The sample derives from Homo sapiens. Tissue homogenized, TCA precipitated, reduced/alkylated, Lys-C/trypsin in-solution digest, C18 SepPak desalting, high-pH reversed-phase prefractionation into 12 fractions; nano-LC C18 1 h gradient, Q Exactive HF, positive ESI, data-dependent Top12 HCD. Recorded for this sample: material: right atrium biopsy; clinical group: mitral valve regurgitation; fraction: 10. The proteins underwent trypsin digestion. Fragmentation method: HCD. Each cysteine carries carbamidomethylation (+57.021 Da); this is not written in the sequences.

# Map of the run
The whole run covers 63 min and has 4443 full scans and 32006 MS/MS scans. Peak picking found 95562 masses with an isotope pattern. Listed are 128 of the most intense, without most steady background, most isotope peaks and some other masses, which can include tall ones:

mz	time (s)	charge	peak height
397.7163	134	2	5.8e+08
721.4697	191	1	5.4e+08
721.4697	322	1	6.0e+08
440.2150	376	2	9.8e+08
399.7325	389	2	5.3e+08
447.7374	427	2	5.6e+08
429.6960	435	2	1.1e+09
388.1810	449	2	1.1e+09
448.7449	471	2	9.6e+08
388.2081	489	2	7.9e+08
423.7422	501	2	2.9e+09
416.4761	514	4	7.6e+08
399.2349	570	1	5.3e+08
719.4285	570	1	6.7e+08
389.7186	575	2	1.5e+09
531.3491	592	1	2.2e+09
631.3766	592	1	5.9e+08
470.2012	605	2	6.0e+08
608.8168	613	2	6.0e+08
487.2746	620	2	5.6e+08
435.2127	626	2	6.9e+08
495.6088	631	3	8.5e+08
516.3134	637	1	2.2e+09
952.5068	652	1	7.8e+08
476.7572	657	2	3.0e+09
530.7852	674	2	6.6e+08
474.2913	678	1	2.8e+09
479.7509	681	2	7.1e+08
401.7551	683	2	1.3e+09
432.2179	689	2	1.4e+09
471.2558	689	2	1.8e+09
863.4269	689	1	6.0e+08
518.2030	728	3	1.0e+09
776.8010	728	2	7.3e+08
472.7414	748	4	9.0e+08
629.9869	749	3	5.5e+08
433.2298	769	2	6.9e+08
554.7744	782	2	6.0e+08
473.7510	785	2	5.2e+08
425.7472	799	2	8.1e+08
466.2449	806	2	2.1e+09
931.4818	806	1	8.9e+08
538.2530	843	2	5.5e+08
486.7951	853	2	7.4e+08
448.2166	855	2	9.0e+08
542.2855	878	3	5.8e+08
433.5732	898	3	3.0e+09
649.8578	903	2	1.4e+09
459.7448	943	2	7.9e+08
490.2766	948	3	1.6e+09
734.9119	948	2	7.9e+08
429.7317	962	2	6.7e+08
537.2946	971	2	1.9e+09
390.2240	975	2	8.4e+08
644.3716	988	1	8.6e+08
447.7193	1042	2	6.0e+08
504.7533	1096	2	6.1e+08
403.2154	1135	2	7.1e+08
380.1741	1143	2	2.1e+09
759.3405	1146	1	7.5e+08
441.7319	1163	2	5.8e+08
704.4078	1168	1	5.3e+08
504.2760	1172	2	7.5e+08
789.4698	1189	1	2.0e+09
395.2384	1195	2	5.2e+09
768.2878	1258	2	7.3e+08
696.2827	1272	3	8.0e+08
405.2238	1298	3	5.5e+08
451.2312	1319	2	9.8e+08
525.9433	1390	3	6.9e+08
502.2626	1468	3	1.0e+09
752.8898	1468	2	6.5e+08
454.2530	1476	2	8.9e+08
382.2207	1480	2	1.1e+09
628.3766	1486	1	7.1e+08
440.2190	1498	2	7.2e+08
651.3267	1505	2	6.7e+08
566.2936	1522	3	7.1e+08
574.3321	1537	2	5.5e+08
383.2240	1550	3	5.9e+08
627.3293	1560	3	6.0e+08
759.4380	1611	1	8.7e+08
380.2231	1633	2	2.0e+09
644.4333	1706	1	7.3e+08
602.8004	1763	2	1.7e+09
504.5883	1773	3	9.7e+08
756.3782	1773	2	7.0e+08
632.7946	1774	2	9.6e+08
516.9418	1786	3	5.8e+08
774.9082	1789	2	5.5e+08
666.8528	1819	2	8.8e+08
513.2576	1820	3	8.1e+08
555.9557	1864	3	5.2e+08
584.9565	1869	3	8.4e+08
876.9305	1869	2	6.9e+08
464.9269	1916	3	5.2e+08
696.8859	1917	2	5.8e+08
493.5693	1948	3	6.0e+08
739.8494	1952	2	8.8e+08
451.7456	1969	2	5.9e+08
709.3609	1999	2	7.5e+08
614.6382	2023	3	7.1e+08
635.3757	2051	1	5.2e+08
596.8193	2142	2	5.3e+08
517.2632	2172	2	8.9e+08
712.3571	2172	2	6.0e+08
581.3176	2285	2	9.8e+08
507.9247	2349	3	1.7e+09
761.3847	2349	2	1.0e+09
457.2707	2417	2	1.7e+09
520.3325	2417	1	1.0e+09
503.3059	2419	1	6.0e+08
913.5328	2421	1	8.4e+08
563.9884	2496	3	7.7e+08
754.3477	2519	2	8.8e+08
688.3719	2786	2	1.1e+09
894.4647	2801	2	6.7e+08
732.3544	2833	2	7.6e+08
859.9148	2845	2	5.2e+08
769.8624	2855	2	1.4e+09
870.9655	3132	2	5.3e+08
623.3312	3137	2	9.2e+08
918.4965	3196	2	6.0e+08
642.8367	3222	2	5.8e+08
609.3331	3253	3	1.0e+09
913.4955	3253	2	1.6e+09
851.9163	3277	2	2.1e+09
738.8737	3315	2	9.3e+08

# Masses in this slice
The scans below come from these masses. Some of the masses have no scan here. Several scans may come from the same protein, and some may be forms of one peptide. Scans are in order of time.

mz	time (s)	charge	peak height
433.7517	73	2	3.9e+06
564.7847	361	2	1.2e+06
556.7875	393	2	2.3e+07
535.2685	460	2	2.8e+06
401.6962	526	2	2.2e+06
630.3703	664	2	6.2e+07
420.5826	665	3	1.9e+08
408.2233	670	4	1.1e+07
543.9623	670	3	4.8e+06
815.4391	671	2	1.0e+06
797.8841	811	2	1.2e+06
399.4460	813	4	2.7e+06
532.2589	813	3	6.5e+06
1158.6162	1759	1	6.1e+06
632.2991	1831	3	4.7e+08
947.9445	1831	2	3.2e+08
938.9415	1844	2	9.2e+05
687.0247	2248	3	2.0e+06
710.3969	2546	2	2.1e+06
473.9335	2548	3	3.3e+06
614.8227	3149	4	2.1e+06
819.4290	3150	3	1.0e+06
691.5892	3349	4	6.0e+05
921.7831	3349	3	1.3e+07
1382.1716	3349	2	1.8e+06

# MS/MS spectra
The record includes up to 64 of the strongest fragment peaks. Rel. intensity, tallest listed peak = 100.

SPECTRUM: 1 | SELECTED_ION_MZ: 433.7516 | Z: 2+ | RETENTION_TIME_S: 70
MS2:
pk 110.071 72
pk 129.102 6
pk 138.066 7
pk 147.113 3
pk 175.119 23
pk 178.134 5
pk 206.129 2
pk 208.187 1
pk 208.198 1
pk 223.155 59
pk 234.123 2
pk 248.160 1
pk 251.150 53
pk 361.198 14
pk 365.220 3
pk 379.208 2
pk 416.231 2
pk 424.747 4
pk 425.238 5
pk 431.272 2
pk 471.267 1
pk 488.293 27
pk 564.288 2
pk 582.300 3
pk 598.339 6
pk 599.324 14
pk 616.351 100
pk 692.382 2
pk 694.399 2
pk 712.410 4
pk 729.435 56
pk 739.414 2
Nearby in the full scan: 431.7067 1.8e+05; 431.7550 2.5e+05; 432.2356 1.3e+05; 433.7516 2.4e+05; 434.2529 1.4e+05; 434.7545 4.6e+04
Assigned peaks:
H immonium	110.07
y1	175.12
a2	223.16
b2	251.15
y6 2+	365.22
parent-H2O 2+	424.75
parent-NH3 2+	425.24
y5-H2O	598.34
y5-NH3	599.32
y5	616.35
b6	692.38
y6-NH3	712.41
y6	729.44
Best candidate: HLEGVRR
How sure: likely, 80%
Other contenders: none close
Protein: PR domain zinc finger protein 15 (PRDM15, P57071), if the peptide is right

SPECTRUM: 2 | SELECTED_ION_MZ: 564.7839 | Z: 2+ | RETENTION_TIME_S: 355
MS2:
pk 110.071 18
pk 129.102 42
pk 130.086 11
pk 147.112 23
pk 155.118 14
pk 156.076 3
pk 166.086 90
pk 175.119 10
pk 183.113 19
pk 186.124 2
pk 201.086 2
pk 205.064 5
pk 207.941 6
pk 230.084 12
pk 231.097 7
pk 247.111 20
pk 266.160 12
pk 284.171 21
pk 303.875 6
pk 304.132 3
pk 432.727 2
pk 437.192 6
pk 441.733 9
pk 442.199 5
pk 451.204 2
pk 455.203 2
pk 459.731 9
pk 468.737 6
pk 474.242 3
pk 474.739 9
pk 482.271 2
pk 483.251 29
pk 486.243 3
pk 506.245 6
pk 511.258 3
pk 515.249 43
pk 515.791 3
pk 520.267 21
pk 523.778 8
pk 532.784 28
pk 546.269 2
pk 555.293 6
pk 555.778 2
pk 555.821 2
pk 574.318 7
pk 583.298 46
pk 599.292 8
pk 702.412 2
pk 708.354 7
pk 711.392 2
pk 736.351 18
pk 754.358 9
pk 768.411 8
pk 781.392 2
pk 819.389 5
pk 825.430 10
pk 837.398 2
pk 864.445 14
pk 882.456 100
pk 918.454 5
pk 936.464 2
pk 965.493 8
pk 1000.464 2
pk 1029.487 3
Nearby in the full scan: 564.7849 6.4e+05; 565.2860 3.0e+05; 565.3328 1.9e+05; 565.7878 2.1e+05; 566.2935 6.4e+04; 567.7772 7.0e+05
Assigned peaks:
H immonium	110.07
y1-H2O	129.10
y1-NH3	130.09
y1	147.11
b2-CH4SO	183.11
int GK	186.12
int M[+15.9949]G	205.06
b2	247.11
y2-H2O	266.16
y2	284.17
b3	304.13
int PW[+15.9949]H	437.19
y8 2+	441.73
b6-CH4SO	482.27
y9-CH4SO 2+	483.25
y3	486.24
y9 2+	515.25
parent-CH4SO 2+	532.78
b6	546.27
parent-H2O 2+	555.78
y4	583.30
y5	711.39
y6	768.41
b8-CH4SO	781.39
y7	825.43
y8	882.46
b9-CH4SO	918.45
y9-CH4SO	965.49
y9	1029.49
Best candidate: VM[+15.9949]GGGKPW[+15.9949]HK
How sure: likely, 75%
Other contenders: none close
Protein: Cysteine and glycine-rich protein 3 (CSRP3, P50461), if the peptide is right

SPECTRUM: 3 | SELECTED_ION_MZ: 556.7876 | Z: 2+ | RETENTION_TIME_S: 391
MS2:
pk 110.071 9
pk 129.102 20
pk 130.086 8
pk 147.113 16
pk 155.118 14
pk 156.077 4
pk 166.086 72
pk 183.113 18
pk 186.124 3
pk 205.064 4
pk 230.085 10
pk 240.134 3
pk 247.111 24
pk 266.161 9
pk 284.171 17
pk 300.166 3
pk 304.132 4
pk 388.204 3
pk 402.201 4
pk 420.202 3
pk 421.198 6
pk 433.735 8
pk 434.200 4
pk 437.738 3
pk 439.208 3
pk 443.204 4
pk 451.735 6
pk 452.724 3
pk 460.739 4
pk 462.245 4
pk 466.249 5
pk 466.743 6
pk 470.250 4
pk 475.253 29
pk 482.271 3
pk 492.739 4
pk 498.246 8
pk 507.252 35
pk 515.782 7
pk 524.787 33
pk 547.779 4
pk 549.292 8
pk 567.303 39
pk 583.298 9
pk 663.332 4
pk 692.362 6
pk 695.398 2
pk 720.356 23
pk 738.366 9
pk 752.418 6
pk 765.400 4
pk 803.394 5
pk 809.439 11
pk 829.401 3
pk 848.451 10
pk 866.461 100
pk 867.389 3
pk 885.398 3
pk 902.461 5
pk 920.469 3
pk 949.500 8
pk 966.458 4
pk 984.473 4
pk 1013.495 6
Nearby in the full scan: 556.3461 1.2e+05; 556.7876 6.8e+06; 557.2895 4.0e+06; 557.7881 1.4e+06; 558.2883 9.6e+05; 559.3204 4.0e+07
Assigned peaks:
H immonium	110.07
y1-H2O	129.10
y1-NH3	130.09
y1	147.11
b2-CH4SO	183.11
int GK	186.12
int M[+15.9949]G	205.06
b3-CH4SO	240.13
b2	247.11
y2-H2O	266.16
y2	284.17
int GGGK	300.17
b3	304.13
int PWH	421.20
y8 2+	433.74
y3	470.25
y9-CH4SO 2+	475.25
b6-CH4SO	482.27
y9 2+	507.25
parent-CH4SO 2+	524.79
parent-H2O 2+	547.78
y4-H2O	549.29
y4	567.30
y5	695.40
y6	752.42
b8-CH4SO	765.40
y7	809.44
b8	829.40
y8	866.46
b9-CH4SO	902.46
y9-CH4SO	949.50
b9	966.46
y9	1013.50
Best candidate: VM[+15.9949]GGGKPWHK
How sure: near certain, 99%
Other contenders: none close
Protein: Cysteine and glycine-rich protein 3 (CSRP3, P50461)

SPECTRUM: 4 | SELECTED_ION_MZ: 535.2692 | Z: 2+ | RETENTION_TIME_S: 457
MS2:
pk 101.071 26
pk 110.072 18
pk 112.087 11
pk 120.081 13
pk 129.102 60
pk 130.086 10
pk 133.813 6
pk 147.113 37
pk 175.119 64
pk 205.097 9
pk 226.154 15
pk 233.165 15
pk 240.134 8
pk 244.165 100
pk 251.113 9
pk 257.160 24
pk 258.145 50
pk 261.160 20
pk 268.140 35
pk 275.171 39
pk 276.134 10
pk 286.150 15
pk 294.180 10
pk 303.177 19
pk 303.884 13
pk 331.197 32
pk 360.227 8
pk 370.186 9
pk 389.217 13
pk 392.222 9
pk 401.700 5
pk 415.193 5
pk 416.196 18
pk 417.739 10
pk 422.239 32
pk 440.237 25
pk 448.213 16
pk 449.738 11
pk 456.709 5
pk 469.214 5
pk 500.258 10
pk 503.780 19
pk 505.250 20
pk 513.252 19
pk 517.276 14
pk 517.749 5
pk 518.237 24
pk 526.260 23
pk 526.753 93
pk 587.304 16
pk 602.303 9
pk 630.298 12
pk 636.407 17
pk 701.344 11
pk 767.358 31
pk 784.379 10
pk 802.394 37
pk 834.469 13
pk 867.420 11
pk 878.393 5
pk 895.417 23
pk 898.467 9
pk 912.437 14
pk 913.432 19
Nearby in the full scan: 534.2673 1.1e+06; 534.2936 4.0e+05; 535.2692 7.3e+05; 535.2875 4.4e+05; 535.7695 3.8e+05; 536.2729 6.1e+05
Assigned peaks:
Q immonium	101.07
H immonium	110.07
R-NH3 immonium	112.09
F immonium	120.08
y1	175.12
b2-NH3	251.11
b2	268.14
y2-NH3	286.15
y2	303.18
y6 2+	401.70
y3	440.24
b7 2+	448.21
parent-H2O 2+	526.26
parent-NH3 2+	526.75
y4	587.30
a5	602.30
b5	630.30
y5	701.34
b6	767.36
y6-H2O	784.38
y6	802.39
a7	867.42
b7-NH3	878.39
b7	895.42
Best candidate: [-17.0265]-QRTNFHQR
How sure: near certain, 99%
Other contenders: none close
Protein: Vacuolar protein sorting-associated protein 26A (VPS26A, O75436)

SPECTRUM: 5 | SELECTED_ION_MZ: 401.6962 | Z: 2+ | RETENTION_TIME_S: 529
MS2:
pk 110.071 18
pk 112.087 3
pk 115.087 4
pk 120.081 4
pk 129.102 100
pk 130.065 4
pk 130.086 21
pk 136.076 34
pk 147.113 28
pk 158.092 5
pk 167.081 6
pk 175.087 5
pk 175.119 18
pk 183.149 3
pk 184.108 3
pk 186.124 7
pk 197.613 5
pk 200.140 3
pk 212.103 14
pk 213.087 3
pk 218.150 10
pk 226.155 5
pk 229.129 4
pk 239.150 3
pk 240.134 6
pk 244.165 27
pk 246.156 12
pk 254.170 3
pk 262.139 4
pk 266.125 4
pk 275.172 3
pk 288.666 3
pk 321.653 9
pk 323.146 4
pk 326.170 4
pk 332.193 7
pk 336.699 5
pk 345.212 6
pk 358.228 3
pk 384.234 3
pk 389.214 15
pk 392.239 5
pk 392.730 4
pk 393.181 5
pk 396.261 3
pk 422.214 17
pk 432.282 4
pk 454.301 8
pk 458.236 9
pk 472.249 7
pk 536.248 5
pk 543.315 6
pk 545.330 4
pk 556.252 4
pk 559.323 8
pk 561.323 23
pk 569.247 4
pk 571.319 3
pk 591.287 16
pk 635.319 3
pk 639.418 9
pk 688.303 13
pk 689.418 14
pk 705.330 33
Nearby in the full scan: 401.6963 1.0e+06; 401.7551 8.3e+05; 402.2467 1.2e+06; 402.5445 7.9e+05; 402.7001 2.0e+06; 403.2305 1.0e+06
Assigned peaks:
y1-H2O	129.10
y1-NH3	130.09
y1	147.11
a2	184.11
y2-H2O	200.14
b2	212.10
y2	218.15
y3	275.17
y4	332.19
y5	389.21
parent-NH3 2+	393.18
y6	591.29
y7-NH3	688.30
y7	705.33
Best candidate: PNW[+15.9949]GGGAK
How sure: very likely, 90%
Other contenders: none close
Protein: Cysteine and glycine-rich protein 3 (CSRP3, P50461)

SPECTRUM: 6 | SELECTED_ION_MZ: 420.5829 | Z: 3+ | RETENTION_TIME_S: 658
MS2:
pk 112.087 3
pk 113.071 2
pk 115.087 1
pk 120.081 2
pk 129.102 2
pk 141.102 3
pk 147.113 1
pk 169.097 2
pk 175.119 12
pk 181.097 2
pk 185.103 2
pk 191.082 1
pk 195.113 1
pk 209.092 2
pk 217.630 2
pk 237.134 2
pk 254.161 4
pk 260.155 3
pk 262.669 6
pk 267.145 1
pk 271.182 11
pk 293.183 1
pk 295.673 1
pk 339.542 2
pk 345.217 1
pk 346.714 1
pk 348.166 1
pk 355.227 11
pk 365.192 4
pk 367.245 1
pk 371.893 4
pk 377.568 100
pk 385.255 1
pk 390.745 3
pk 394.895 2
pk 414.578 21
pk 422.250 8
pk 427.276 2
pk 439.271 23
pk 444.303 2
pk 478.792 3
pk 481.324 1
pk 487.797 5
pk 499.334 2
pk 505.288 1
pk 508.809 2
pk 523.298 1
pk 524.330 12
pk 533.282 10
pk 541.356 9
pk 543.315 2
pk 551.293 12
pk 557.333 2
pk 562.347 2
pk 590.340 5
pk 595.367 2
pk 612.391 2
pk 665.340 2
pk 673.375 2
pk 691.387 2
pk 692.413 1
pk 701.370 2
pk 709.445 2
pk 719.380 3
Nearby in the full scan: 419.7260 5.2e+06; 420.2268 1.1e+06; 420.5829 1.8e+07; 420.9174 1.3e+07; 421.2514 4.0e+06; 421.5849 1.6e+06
Assigned peaks:
R-NH3 immonium	112.09
int PA-CO	141.10
int PA	169.10
y1	175.12
b2-H2O	209.09
int PR	254.16
y4-NH3 2+	262.67
b5-H2O 2+	267.15
y4 2+	271.18
y8 3+	293.18
y9 3+	345.22
y6-NH3 2+	346.71
y6 2+	355.23
b3-H2O	365.19
int PIR	367.25
y10 3+	377.57
y7 2+	390.75
parent-H2O 3+	414.58
int PRPA	422.25
y3-NH3	427.28
y8 2+	439.27
y3	444.30
y9-NH3 2+	508.81
a5	523.30
y4-NH3	524.33
b5-H2O	533.28
y4	541.36
b10 2+	543.32
b5	551.29
y10-NH3 2+	557.33
int PRPAPA	590.34
y5-NH3	595.37
y5	612.39
a7	691.39
y6-NH3	692.41
b7-H2O	701.37
y6	709.45
b7	719.38
Best candidate: EPRPAPAPIRR
How sure: near certain, 99%
Other contenders: none close
Protein: Troponin I, cardiac muscle (TNNI3, P19429)

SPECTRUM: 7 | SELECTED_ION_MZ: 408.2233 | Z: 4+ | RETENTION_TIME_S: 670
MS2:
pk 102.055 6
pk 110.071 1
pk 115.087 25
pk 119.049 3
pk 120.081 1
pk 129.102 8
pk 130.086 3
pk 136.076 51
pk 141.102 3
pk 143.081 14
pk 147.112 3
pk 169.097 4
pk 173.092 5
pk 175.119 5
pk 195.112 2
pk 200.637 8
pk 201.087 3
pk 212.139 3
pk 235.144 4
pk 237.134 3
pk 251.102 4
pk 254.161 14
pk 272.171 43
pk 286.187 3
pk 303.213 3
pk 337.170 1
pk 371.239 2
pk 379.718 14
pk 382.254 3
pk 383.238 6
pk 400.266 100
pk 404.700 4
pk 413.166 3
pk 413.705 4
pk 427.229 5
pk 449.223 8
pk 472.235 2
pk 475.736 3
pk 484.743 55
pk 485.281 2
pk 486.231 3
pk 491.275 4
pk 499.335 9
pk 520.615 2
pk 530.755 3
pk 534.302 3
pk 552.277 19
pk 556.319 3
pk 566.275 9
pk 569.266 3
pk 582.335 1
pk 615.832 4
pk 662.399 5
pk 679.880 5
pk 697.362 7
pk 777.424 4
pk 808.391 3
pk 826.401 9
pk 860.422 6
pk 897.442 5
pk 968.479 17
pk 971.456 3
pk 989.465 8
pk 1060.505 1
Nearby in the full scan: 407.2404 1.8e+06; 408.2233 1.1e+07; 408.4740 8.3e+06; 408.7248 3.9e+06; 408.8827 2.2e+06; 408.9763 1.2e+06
Assigned peaks:
E immonium	102.06
a2	115.09
y1-H2O	129.10
y1-NH3	130.09
Y immonium	136.08
int PA-CO	141.10
b2	143.08
y1	147.11
int PA	169.10
int AE-CO	173.09
y3 2+	200.64
int AE	201.09
int RP	254.16
y2-NH3	286.19
y2	303.21
y3-H2O	382.25
y3-NH3	383.24
y3	400.27
int PAED	413.17
b8 2+	427.23
b9-H2O 2+	475.74
b9 2+	484.74
int AEKR	485.28
y4	499.34
b5	556.32
b10 2+	566.28
y10 2+	615.83
y5	662.40
y11 2+	679.88
y6	777.42
b9	968.48
Best candidate: AAEKRPAEDYVPRK
How sure: near certain, 99%
Other contenders: none close
Protein: Transcription elongation factor A protein-like 3 (TCEAL3, Q969E4) (or a close relative)

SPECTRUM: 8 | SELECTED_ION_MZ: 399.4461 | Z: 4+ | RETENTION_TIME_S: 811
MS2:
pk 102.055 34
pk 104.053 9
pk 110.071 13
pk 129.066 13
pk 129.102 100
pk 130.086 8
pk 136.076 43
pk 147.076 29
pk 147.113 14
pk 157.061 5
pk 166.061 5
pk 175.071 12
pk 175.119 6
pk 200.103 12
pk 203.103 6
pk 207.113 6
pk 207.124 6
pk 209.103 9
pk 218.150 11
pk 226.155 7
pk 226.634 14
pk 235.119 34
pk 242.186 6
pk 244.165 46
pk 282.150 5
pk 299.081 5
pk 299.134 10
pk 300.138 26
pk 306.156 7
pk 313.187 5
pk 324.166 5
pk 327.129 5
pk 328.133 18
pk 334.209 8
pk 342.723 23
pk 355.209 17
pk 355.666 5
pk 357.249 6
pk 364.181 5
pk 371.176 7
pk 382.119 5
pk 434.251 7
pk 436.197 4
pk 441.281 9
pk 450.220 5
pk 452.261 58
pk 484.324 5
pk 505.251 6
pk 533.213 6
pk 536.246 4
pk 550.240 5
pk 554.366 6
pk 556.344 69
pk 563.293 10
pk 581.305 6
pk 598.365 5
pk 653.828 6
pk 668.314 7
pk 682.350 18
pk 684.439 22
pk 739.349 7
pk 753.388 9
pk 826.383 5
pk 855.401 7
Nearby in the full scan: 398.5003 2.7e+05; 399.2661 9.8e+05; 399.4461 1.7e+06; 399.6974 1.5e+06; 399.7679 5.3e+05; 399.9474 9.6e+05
Assigned peaks:
E immonium	102.06
H immonium	110.07
y1-H2O	129.10
y1-NH3	130.09
Y immonium	136.08
a2	147.08
y1	147.11
b2-H2O	157.06
b2	175.07
y2	218.15
y4 2+	226.63
y5-H2O 2+	282.15
y8 3+	306.16
y3	355.21
y4-H2O	434.25
y8-NH3 2+	450.22
y4	452.26
int NYRA	505.25
y5-H2O	563.29
y5	581.31
y11 2+	653.83
y6	682.35
y7	753.39
Best candidate: SSNYRAYATEPHAK
How sure: near certain, 99%
Other contenders: none close
Protein: Troponin I, cardiac muscle (TNNI3, P19429)

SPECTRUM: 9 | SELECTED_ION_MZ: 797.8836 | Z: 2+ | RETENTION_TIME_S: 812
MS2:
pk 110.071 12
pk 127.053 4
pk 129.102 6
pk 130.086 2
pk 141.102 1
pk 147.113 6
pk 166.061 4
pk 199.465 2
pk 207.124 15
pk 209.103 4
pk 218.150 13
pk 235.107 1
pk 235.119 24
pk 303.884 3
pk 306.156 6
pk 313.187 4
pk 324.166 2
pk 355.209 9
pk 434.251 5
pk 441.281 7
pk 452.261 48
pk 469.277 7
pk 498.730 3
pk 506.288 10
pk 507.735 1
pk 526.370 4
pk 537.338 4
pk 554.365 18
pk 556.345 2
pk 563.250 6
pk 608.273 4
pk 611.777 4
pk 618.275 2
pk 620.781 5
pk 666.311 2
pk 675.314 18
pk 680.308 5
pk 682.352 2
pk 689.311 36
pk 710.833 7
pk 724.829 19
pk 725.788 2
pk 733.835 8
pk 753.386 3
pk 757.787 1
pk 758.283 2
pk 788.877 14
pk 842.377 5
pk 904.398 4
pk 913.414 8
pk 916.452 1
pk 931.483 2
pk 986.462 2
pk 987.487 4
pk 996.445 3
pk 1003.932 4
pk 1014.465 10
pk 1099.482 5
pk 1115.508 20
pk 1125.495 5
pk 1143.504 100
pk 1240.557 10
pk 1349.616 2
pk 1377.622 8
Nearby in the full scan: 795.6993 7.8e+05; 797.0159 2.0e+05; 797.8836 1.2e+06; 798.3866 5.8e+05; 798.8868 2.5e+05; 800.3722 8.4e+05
The same neutral mass as scan 8, at another charge and at about the same time. Shared peaks include that scan's y1, y2, y3, y4, y6 and y7.
Assigned peaks:
H immonium	110.07
y1-H2O	129.10
y1-NH3	130.09
y1	147.11
int PH-CO	207.12
int HA	209.10
y2	218.15
int AY	235.11
int PH	235.12
int PHA	306.16
y3	355.21
y4-H2O	434.25
y4	452.26
b9-H2O 2+	498.73
b9 2+	507.74
b10-H2O 2+	563.25
b5	608.27
b11-H2O 2+	611.78
b11 2+	620.78
b12-H2O 2+	680.31
y6	682.35
b12 2+	689.31
b13 2+	724.83
y7	753.39
parent-H2O 2+	788.88
b7	842.38
b8	913.41
y8	916.45
a9	986.46
y9	987.49
b9-H2O	996.45
b9	1014.47
a10	1115.51
b10-H2O	1125.50
b10	1143.50
b11	1240.56
a12	1349.62
b12	1377.62
Best candidate: SSNYRAYATEPHAK
How sure: near certain, 99%
Other contenders: none close
Protein: Troponin I, cardiac muscle (TNNI3, P19429)

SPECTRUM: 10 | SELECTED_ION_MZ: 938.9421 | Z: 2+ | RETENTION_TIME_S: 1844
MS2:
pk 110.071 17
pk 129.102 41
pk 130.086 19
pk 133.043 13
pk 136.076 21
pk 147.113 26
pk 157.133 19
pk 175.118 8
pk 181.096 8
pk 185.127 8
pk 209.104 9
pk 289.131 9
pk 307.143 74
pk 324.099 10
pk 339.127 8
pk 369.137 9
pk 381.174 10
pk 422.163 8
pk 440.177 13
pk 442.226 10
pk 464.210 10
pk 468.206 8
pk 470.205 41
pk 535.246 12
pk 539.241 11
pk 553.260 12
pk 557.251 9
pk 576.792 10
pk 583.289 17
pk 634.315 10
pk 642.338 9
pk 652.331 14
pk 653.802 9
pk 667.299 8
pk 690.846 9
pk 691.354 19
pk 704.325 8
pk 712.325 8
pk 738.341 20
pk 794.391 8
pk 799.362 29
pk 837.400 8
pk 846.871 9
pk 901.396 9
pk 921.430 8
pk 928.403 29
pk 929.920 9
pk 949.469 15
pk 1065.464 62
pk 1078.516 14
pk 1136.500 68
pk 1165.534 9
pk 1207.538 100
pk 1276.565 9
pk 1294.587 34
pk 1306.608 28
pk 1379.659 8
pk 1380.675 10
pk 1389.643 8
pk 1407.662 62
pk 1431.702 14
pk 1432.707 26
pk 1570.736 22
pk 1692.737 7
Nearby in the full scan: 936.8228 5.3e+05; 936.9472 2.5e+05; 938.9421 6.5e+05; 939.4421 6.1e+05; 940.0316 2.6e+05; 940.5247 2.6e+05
Assigned peaks:
H immonium	110.07
y1-H2O	129.10
y1-NH3	130.09
C(cam) immonium	133.04
Y immonium	136.08
y1	147.11
a2	157.13
b2	185.13
int AH	209.10
y2-H2O	289.13
y2	307.14
int YC	324.10
y3	470.21
b6-H2O	553.26
y4	583.29
b7-H2O	652.33
y11 2+	653.80
y12 2+	704.33
y5	712.33
b9-H2O	794.39
y6	799.36
y15 2+	846.87
y7	928.40
parent-H2O 2+	929.92
b10	949.47
y8	1065.46
b11	1078.52
y9	1136.50
b12	1165.53
y10	1207.54
b13-H2O	1276.57
b13	1294.59
y11	1306.61
b14-H2O	1389.64
b14	1407.66
b15	1570.74
y15	1692.74
Best candidate: ALD[-18.0106]STTVAAHESEIYCK
How sure: long shot, 35%
Other contenders: ALDST[-18.0106]TVAAHESEIYCK - long shot, 25%; ALDSTT[-18.0106]VAAHESEIYCK - long shot, 15%; ALDS[-18.0106]TTVAAHESEIYCK - long shot, 10%
The fragments leave the site open.
Protein: Cysteine and glycine-rich protein 3 (CSRP3, P50461)

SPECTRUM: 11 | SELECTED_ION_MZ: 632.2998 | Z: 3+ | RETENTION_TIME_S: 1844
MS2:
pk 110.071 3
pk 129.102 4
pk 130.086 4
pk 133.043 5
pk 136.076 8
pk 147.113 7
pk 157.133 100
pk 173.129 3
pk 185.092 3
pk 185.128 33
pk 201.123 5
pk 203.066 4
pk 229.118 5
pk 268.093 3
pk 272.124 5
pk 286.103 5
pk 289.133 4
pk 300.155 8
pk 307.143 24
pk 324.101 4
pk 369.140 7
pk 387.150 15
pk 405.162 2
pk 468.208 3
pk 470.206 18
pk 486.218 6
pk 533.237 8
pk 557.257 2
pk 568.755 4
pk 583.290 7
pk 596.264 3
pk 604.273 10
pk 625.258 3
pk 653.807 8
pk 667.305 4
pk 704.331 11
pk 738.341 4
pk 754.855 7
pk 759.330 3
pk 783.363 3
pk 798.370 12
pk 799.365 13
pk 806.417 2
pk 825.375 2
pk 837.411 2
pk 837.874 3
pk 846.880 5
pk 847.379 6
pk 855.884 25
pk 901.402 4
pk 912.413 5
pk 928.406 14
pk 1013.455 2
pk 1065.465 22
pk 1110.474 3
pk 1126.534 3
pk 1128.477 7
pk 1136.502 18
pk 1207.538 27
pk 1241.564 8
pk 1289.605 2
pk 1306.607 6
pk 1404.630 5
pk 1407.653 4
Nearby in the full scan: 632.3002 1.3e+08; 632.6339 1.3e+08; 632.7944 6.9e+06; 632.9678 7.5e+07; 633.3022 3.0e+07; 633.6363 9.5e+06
Assigned peaks:
H immonium	110.07
y1-H2O	129.10
y1-NH3	130.09
C(cam) immonium	133.04
Y immonium	136.08
y1	147.11
a2	157.13
int TV-CO	173.13
b2	185.13
int TV	201.12
int DS	203.07
int LD	229.12
y2-H2O	289.13
b3	300.16
y2	307.14
int YC	324.10
int DSTT	405.16
y3	470.21
y8 2+	533.24
y9 2+	568.76
y4	583.29
y10 2+	604.27
y11 2+	653.81
y12 2+	704.33
y13 2+	754.86
y14 2+	798.37
y6	799.37
y15-H2O 2+	846.88
y15-NH3 2+	847.38
y15 2+	855.88
y7	928.41
y8	1065.47
y9	1136.50
y10	1207.54
y11	1306.61
y12	1407.65
Best candidate: ALDSTTVAAHESEIYCK
How sure: near certain, 99%
Other contenders: none close
Protein: Cysteine and glycine-rich protein 3 (CSRP3, P50461)

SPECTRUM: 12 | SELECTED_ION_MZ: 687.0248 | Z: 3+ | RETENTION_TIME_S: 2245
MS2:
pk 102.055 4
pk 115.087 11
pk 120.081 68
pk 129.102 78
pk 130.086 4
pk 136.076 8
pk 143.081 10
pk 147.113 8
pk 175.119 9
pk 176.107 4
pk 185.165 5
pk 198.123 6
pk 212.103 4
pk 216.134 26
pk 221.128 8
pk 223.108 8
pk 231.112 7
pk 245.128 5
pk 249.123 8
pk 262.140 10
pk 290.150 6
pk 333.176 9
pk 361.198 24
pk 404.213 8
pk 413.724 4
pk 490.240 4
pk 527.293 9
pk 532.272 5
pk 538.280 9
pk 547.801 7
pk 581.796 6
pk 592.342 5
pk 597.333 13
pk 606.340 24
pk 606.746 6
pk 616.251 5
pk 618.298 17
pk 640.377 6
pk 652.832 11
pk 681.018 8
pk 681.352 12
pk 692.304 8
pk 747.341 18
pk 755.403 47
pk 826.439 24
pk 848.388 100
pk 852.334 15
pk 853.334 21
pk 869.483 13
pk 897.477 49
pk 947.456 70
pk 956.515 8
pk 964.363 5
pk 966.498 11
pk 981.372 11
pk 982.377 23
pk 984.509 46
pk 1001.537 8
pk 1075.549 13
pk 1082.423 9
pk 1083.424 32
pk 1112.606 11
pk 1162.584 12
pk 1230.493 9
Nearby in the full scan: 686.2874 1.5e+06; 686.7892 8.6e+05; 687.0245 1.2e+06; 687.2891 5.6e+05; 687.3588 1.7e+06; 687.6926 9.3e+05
Assigned peaks:
E immonium	102.06
int AA-CO	115.09
int AA	143.08
y1	175.12
int SK-H2O	198.12
int SK	216.13
y2	361.20
b7 2+	413.72
y3	490.24
b4	527.29
y8 2+	538.28
b10-H2O 2+	547.80
y9 2+	581.80
b11-H2O 2+	597.33
b11 2+	606.34
y4	618.30
b5	640.38
y11 2+	652.83
parent-H2O 3+	681.02
parent-NH3 3+	681.35
y5	747.34
b6	755.40
b7	826.44
y6	848.39
a8	869.48
b8	897.48
y7	947.46
a9	956.52
b9-H2O	966.50
b9	984.51
y8	1075.55
b10	1112.61
y9	1162.58
Best candidate: RLQELDAASKVTEQEWR
How sure: near certain, 99%
Other contenders: none close
Protein: Clathrin light chain B (CLTB, P09497)

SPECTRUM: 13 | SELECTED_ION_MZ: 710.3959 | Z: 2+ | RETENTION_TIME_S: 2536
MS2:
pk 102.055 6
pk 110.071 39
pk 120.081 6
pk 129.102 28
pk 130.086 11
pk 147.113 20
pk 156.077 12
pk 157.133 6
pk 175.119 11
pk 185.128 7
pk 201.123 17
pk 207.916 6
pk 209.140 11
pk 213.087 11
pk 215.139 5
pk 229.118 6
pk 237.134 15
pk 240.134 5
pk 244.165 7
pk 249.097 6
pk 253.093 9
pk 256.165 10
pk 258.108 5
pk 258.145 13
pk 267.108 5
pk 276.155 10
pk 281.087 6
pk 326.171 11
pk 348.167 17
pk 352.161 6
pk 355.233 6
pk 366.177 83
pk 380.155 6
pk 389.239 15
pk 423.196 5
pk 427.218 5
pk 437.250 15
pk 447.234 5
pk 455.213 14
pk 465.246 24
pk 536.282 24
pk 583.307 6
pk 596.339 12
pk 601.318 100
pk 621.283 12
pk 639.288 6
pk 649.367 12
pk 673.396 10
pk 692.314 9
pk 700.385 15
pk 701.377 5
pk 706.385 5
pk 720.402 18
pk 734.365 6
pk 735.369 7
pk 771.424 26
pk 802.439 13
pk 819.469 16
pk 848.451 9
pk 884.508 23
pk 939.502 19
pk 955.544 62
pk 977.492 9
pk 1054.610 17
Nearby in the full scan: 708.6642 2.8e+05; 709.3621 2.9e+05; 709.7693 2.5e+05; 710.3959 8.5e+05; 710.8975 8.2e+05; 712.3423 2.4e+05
Assigned peaks:
E immonium	102.06
H immonium	110.07
y1-H2O	129.10
y1-NH3	130.09
y1	147.11
int AI-CO	157.13
int AI	185.13
a2	201.12
int HV-CO	209.14
int PD	213.09
b2	229.12
int HV	237.13
int N[+0.9840]H	253.09
int AIA	256.17
y2-H2O	258.15
y2	276.16
int PDL	326.17
b3-H2O	348.17
int N[+0.9840]HV	352.16
int VAIA	355.23
b3	366.18
y3	389.24
int N[+0.9840]HVA	423.20
a4	437.25
b4-H2O	447.23
int PDLE	455.21
b4	465.25
b5	536.28
y5-H2O	583.31
y11 2+	596.34
y5	601.32
b6	649.37
y6	700.39
b7	720.40
y7	771.42
b8-NH3	802.44
b8	819.47
y8	884.51
y9	955.54
y10	1054.61
Best candidate: LN[+0.9840]HVAIAVPDLEK
How sure: near certain, 98%
Other contenders: none close
Protein: Methylmalonyl-CoA epimerase, mitochondrial (MCEE, Q96PE7)

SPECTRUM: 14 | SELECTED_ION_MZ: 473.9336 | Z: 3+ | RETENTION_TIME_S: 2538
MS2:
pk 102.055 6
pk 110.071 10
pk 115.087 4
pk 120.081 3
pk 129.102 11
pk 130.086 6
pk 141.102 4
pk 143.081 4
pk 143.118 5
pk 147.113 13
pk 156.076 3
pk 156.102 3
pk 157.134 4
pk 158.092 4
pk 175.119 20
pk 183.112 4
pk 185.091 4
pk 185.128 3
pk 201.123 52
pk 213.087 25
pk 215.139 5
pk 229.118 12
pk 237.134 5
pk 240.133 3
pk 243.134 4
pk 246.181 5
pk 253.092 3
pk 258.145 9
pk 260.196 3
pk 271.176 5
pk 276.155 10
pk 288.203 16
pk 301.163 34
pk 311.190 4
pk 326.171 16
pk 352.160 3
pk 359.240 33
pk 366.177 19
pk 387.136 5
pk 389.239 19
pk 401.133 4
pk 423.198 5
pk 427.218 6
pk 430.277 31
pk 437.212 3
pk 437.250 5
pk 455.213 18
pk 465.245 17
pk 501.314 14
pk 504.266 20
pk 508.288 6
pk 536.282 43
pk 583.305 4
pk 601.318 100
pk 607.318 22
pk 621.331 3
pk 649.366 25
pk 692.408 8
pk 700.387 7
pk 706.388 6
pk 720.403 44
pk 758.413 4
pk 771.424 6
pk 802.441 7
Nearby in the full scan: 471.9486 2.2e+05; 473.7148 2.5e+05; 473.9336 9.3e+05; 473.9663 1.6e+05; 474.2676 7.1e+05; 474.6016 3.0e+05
The same neutral mass as scan 13, at another charge and at about the same time. Recurring here: scan 13's b6, b7, y1, y2, y3, y5, y6 and y7.
Assigned peaks:
E immonium	102.06
H immonium	110.07
y1-H2O	129.10
y1-NH3	130.09
y1	147.11
int AI-CO	157.13
int PD-CO	185.09
int AI	185.13
a2	201.12
int PD	213.09
int LE-CO	215.14
b2	229.12
int HV	237.13
int LE	243.13
int N[+0.9840]H	253.09
y2-H2O	258.15
y2	276.16
y5 2+	301.16
int PDL	326.17
int N[+0.9840]HV	352.16
b3	366.18
y3	389.24
int N[+0.9840]HVA	423.20
a4	437.25
int PDLE	455.21
b4	465.25
y4	504.27
a5	508.29
b5	536.28
y5-H2O	583.31
y5	601.32
b6	649.37
a7	692.41
y6	700.39
b7	720.40
y7	771.42
b8-NH3	802.44
Best candidate: LN[+0.9840]HVAIAVPDLEK
How sure: near certain, 98%
Other contenders: none close
Protein: Methylmalonyl-CoA epimerase, mitochondrial (MCEE, Q96PE7)

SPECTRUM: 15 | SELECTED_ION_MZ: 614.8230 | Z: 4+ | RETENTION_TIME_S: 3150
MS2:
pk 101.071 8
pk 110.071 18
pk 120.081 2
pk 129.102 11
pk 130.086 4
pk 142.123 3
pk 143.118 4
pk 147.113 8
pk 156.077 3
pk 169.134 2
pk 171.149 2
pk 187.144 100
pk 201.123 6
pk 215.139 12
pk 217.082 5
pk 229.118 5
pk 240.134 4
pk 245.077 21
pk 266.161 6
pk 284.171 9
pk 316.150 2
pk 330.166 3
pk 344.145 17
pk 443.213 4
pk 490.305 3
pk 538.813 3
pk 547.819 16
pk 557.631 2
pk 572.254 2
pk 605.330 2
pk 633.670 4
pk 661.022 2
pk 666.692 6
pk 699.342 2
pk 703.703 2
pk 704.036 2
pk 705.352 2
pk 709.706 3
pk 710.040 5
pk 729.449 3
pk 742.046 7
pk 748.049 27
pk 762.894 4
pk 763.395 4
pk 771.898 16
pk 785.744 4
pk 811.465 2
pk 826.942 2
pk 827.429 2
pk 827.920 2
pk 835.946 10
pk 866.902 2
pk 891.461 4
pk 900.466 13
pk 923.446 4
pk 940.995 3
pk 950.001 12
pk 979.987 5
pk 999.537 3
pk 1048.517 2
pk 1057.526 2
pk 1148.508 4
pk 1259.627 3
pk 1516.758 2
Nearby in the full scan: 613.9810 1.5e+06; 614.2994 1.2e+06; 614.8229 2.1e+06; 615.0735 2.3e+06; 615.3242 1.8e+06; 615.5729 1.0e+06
Assigned peaks:
H immonium	110.07
F immonium	120.08
y1-H2O	129.10
y1-NH3	130.09
y1	147.11
a2	187.14
int ID-CO	201.12
b2	215.14
int DE-CO	217.08
int ID	229.12
int DE	245.08
y2-H2O	266.16
y2	284.17
b3	330.17
int DEV	344.15
int DEVV	443.21
y8 2+	490.31
y9-H2O 2+	538.81
y9 2+	547.82
y14 3+	557.63
y10 2+	605.33
y16 3+	633.67
y17 3+	666.69
y18 3+	709.71
y18 3+ isotope	710.04
y19 3+	748.05
y13-H2O 2+	762.89
y13-H2O 2+ isotope	763.40
y13 2+	771.90
y20 3+	785.74
y14-H2O 2+	826.94
y14-NH3 2+	827.43
y14 2+	835.95
y15-H2O 2+	891.46
y15 2+	900.47
y16-H2O 2+	941.00
y16 2+	950.00
y17 2+	999.54
Best candidate: TIDEVVEKGFEDDRIEALLHK
How sure: near certain, 99%
Other contenders: none close
Protein: Presequence protease, mitochondrial (PITRM1, Q5JRX3)

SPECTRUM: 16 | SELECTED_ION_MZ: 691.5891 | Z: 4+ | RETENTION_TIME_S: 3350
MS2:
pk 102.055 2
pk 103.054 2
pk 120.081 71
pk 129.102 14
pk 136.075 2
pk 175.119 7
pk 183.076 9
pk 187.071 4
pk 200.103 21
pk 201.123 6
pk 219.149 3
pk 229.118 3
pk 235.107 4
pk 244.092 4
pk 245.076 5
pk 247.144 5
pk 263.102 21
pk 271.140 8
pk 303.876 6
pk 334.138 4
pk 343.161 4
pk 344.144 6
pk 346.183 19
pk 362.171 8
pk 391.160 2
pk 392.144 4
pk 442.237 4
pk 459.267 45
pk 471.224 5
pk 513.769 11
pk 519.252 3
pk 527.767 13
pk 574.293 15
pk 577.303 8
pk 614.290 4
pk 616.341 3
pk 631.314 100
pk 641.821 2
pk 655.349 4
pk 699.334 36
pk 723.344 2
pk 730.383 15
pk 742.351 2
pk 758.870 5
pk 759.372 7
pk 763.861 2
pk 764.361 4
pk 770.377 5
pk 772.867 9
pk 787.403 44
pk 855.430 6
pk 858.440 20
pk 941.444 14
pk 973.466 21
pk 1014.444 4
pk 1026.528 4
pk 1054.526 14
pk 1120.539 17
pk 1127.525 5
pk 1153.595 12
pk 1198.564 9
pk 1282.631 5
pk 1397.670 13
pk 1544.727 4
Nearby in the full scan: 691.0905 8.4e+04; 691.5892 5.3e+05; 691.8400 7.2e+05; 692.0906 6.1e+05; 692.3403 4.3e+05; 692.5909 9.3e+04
Assigned peaks:
E immonium	102.06
F immonium	120.08
y1	175.12
b2-NH3	183.08
int DA	187.07
b2	200.10
int LD-CO	201.12
int FV-CO	219.15
int LD	229.12
int DF-CO	235.11
int DAG	244.09
int ED	245.08
int FV	247.14
int DF	263.10
b3	271.14
int FDA	334.14
int DAGV	343.16
int VED	344.14
y3	346.18
int DFV	362.17
int FDAG	391.16
int EDF	392.14
y4-NH3	442.24
y4	459.27
b9 2+	471.22
b10-NH3 2+	519.25
b10 2+	527.77
y5	574.29
b11 2+	577.30
y6-NH3	614.29
y6	631.31
b12 2+	641.82
b6	655.35
b13 2+	699.33
y7	730.38
b14-H2O 2+	763.86
b14-NH3 2+	764.36
b7	770.38
b14 2+	772.87
y8	787.40
y9	858.44
b9	941.44
y10	973.47
a10	1026.53
b10	1054.53
y11	1120.54
b11	1153.60
b12	1282.63
b13	1397.67
b14	1544.73
Best candidate: AQALDRDGNLVEDFVFDAGVGDIGNR
How sure: near certain, 99%
Other contenders: none close
Protein: L-2-hydroxyglutarate dehydrogenase, mitochondrial (L2HGDH, Q9H9P8)

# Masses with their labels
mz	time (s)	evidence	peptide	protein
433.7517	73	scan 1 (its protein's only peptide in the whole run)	HLEGVRR (uncertain)	PRDM15, if the peptide is right (rests on one peptide)
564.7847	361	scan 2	VM[+15.9949]GGGKPW[+15.9949]HK (uncertain)	CSRP3, if the peptide is right
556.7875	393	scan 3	VM[+15.9949]GGGKPWHK	CSRP3
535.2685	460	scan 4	[-17.0265]-QRTNFHQR	VPS26A
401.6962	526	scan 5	PNW[+15.9949]GGGAK	CSRP3
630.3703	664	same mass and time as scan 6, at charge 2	EPRPAPAPIRR	TNNI3
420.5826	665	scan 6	EPRPAPAPIRR	TNNI3
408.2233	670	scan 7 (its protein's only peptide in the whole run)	AAEKRPAEDYVPRK	TCEAL3 (or a close relative) (rests on one peptide)
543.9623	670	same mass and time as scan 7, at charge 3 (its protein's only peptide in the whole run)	AAEKRPAEDYVPRK	TCEAL3 (or a close relative) (rests on one peptide)
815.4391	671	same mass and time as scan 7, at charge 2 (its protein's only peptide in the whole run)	AAEKRPAEDYVPRK	TCEAL3 (or a close relative) (rests on one peptide)
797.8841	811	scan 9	SSNYRAYATEPHAK	TNNI3
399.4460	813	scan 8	SSNYRAYATEPHAK	TNNI3
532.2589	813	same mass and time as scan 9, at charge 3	SSNYRAYATEPHAK	TNNI3
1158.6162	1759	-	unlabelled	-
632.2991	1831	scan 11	ALDSTTVAAHESEIYCK	CSRP3
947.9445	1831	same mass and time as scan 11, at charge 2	ALDSTTVAAHESEIYCK	CSRP3
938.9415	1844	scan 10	ALD[-18.0106]STTVAAHESEIYCK (site uncertain)	CSRP3
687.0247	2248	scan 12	RLQELDAASKVTEQEWR	CLTB
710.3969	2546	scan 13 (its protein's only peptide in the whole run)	LN[+0.9840]HVAIAVPDLEK	MCEE (rests on one peptide)
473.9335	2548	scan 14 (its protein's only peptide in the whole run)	LN[+0.9840]HVAIAVPDLEK	MCEE (rests on one peptide)
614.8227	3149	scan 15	TIDEVVEKGFEDDRIEALLHK	PITRM1
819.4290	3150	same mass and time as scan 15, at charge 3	TIDEVVEKGFEDDRIEALLHK	PITRM1
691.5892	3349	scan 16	AQALDRDGNLVEDFVFDAGVGDIGNR	L2HGDH
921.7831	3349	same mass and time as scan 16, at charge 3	AQALDRDGNLVEDFVFDAGVGDIGNR	L2HGDH
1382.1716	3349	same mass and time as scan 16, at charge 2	AQALDRDGNLVEDFVFDAGVGDIGNR	L2HGDH

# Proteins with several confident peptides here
- Scans 3, 5, 10 and 11: 3 peptides of Cysteine and glycine-rich protein 3 (CSRP3, P50461). These scans cover residues 2-9, 43-59 and 133-142 of its 194 residues. Scan 2 may belong here too.
- Scans 6, 8 and 9: 2 peptides of Troponin I, cardiac muscle (TNNI3, P19429). These scans cover residues 11-21 and 23-36 of its 210 residues.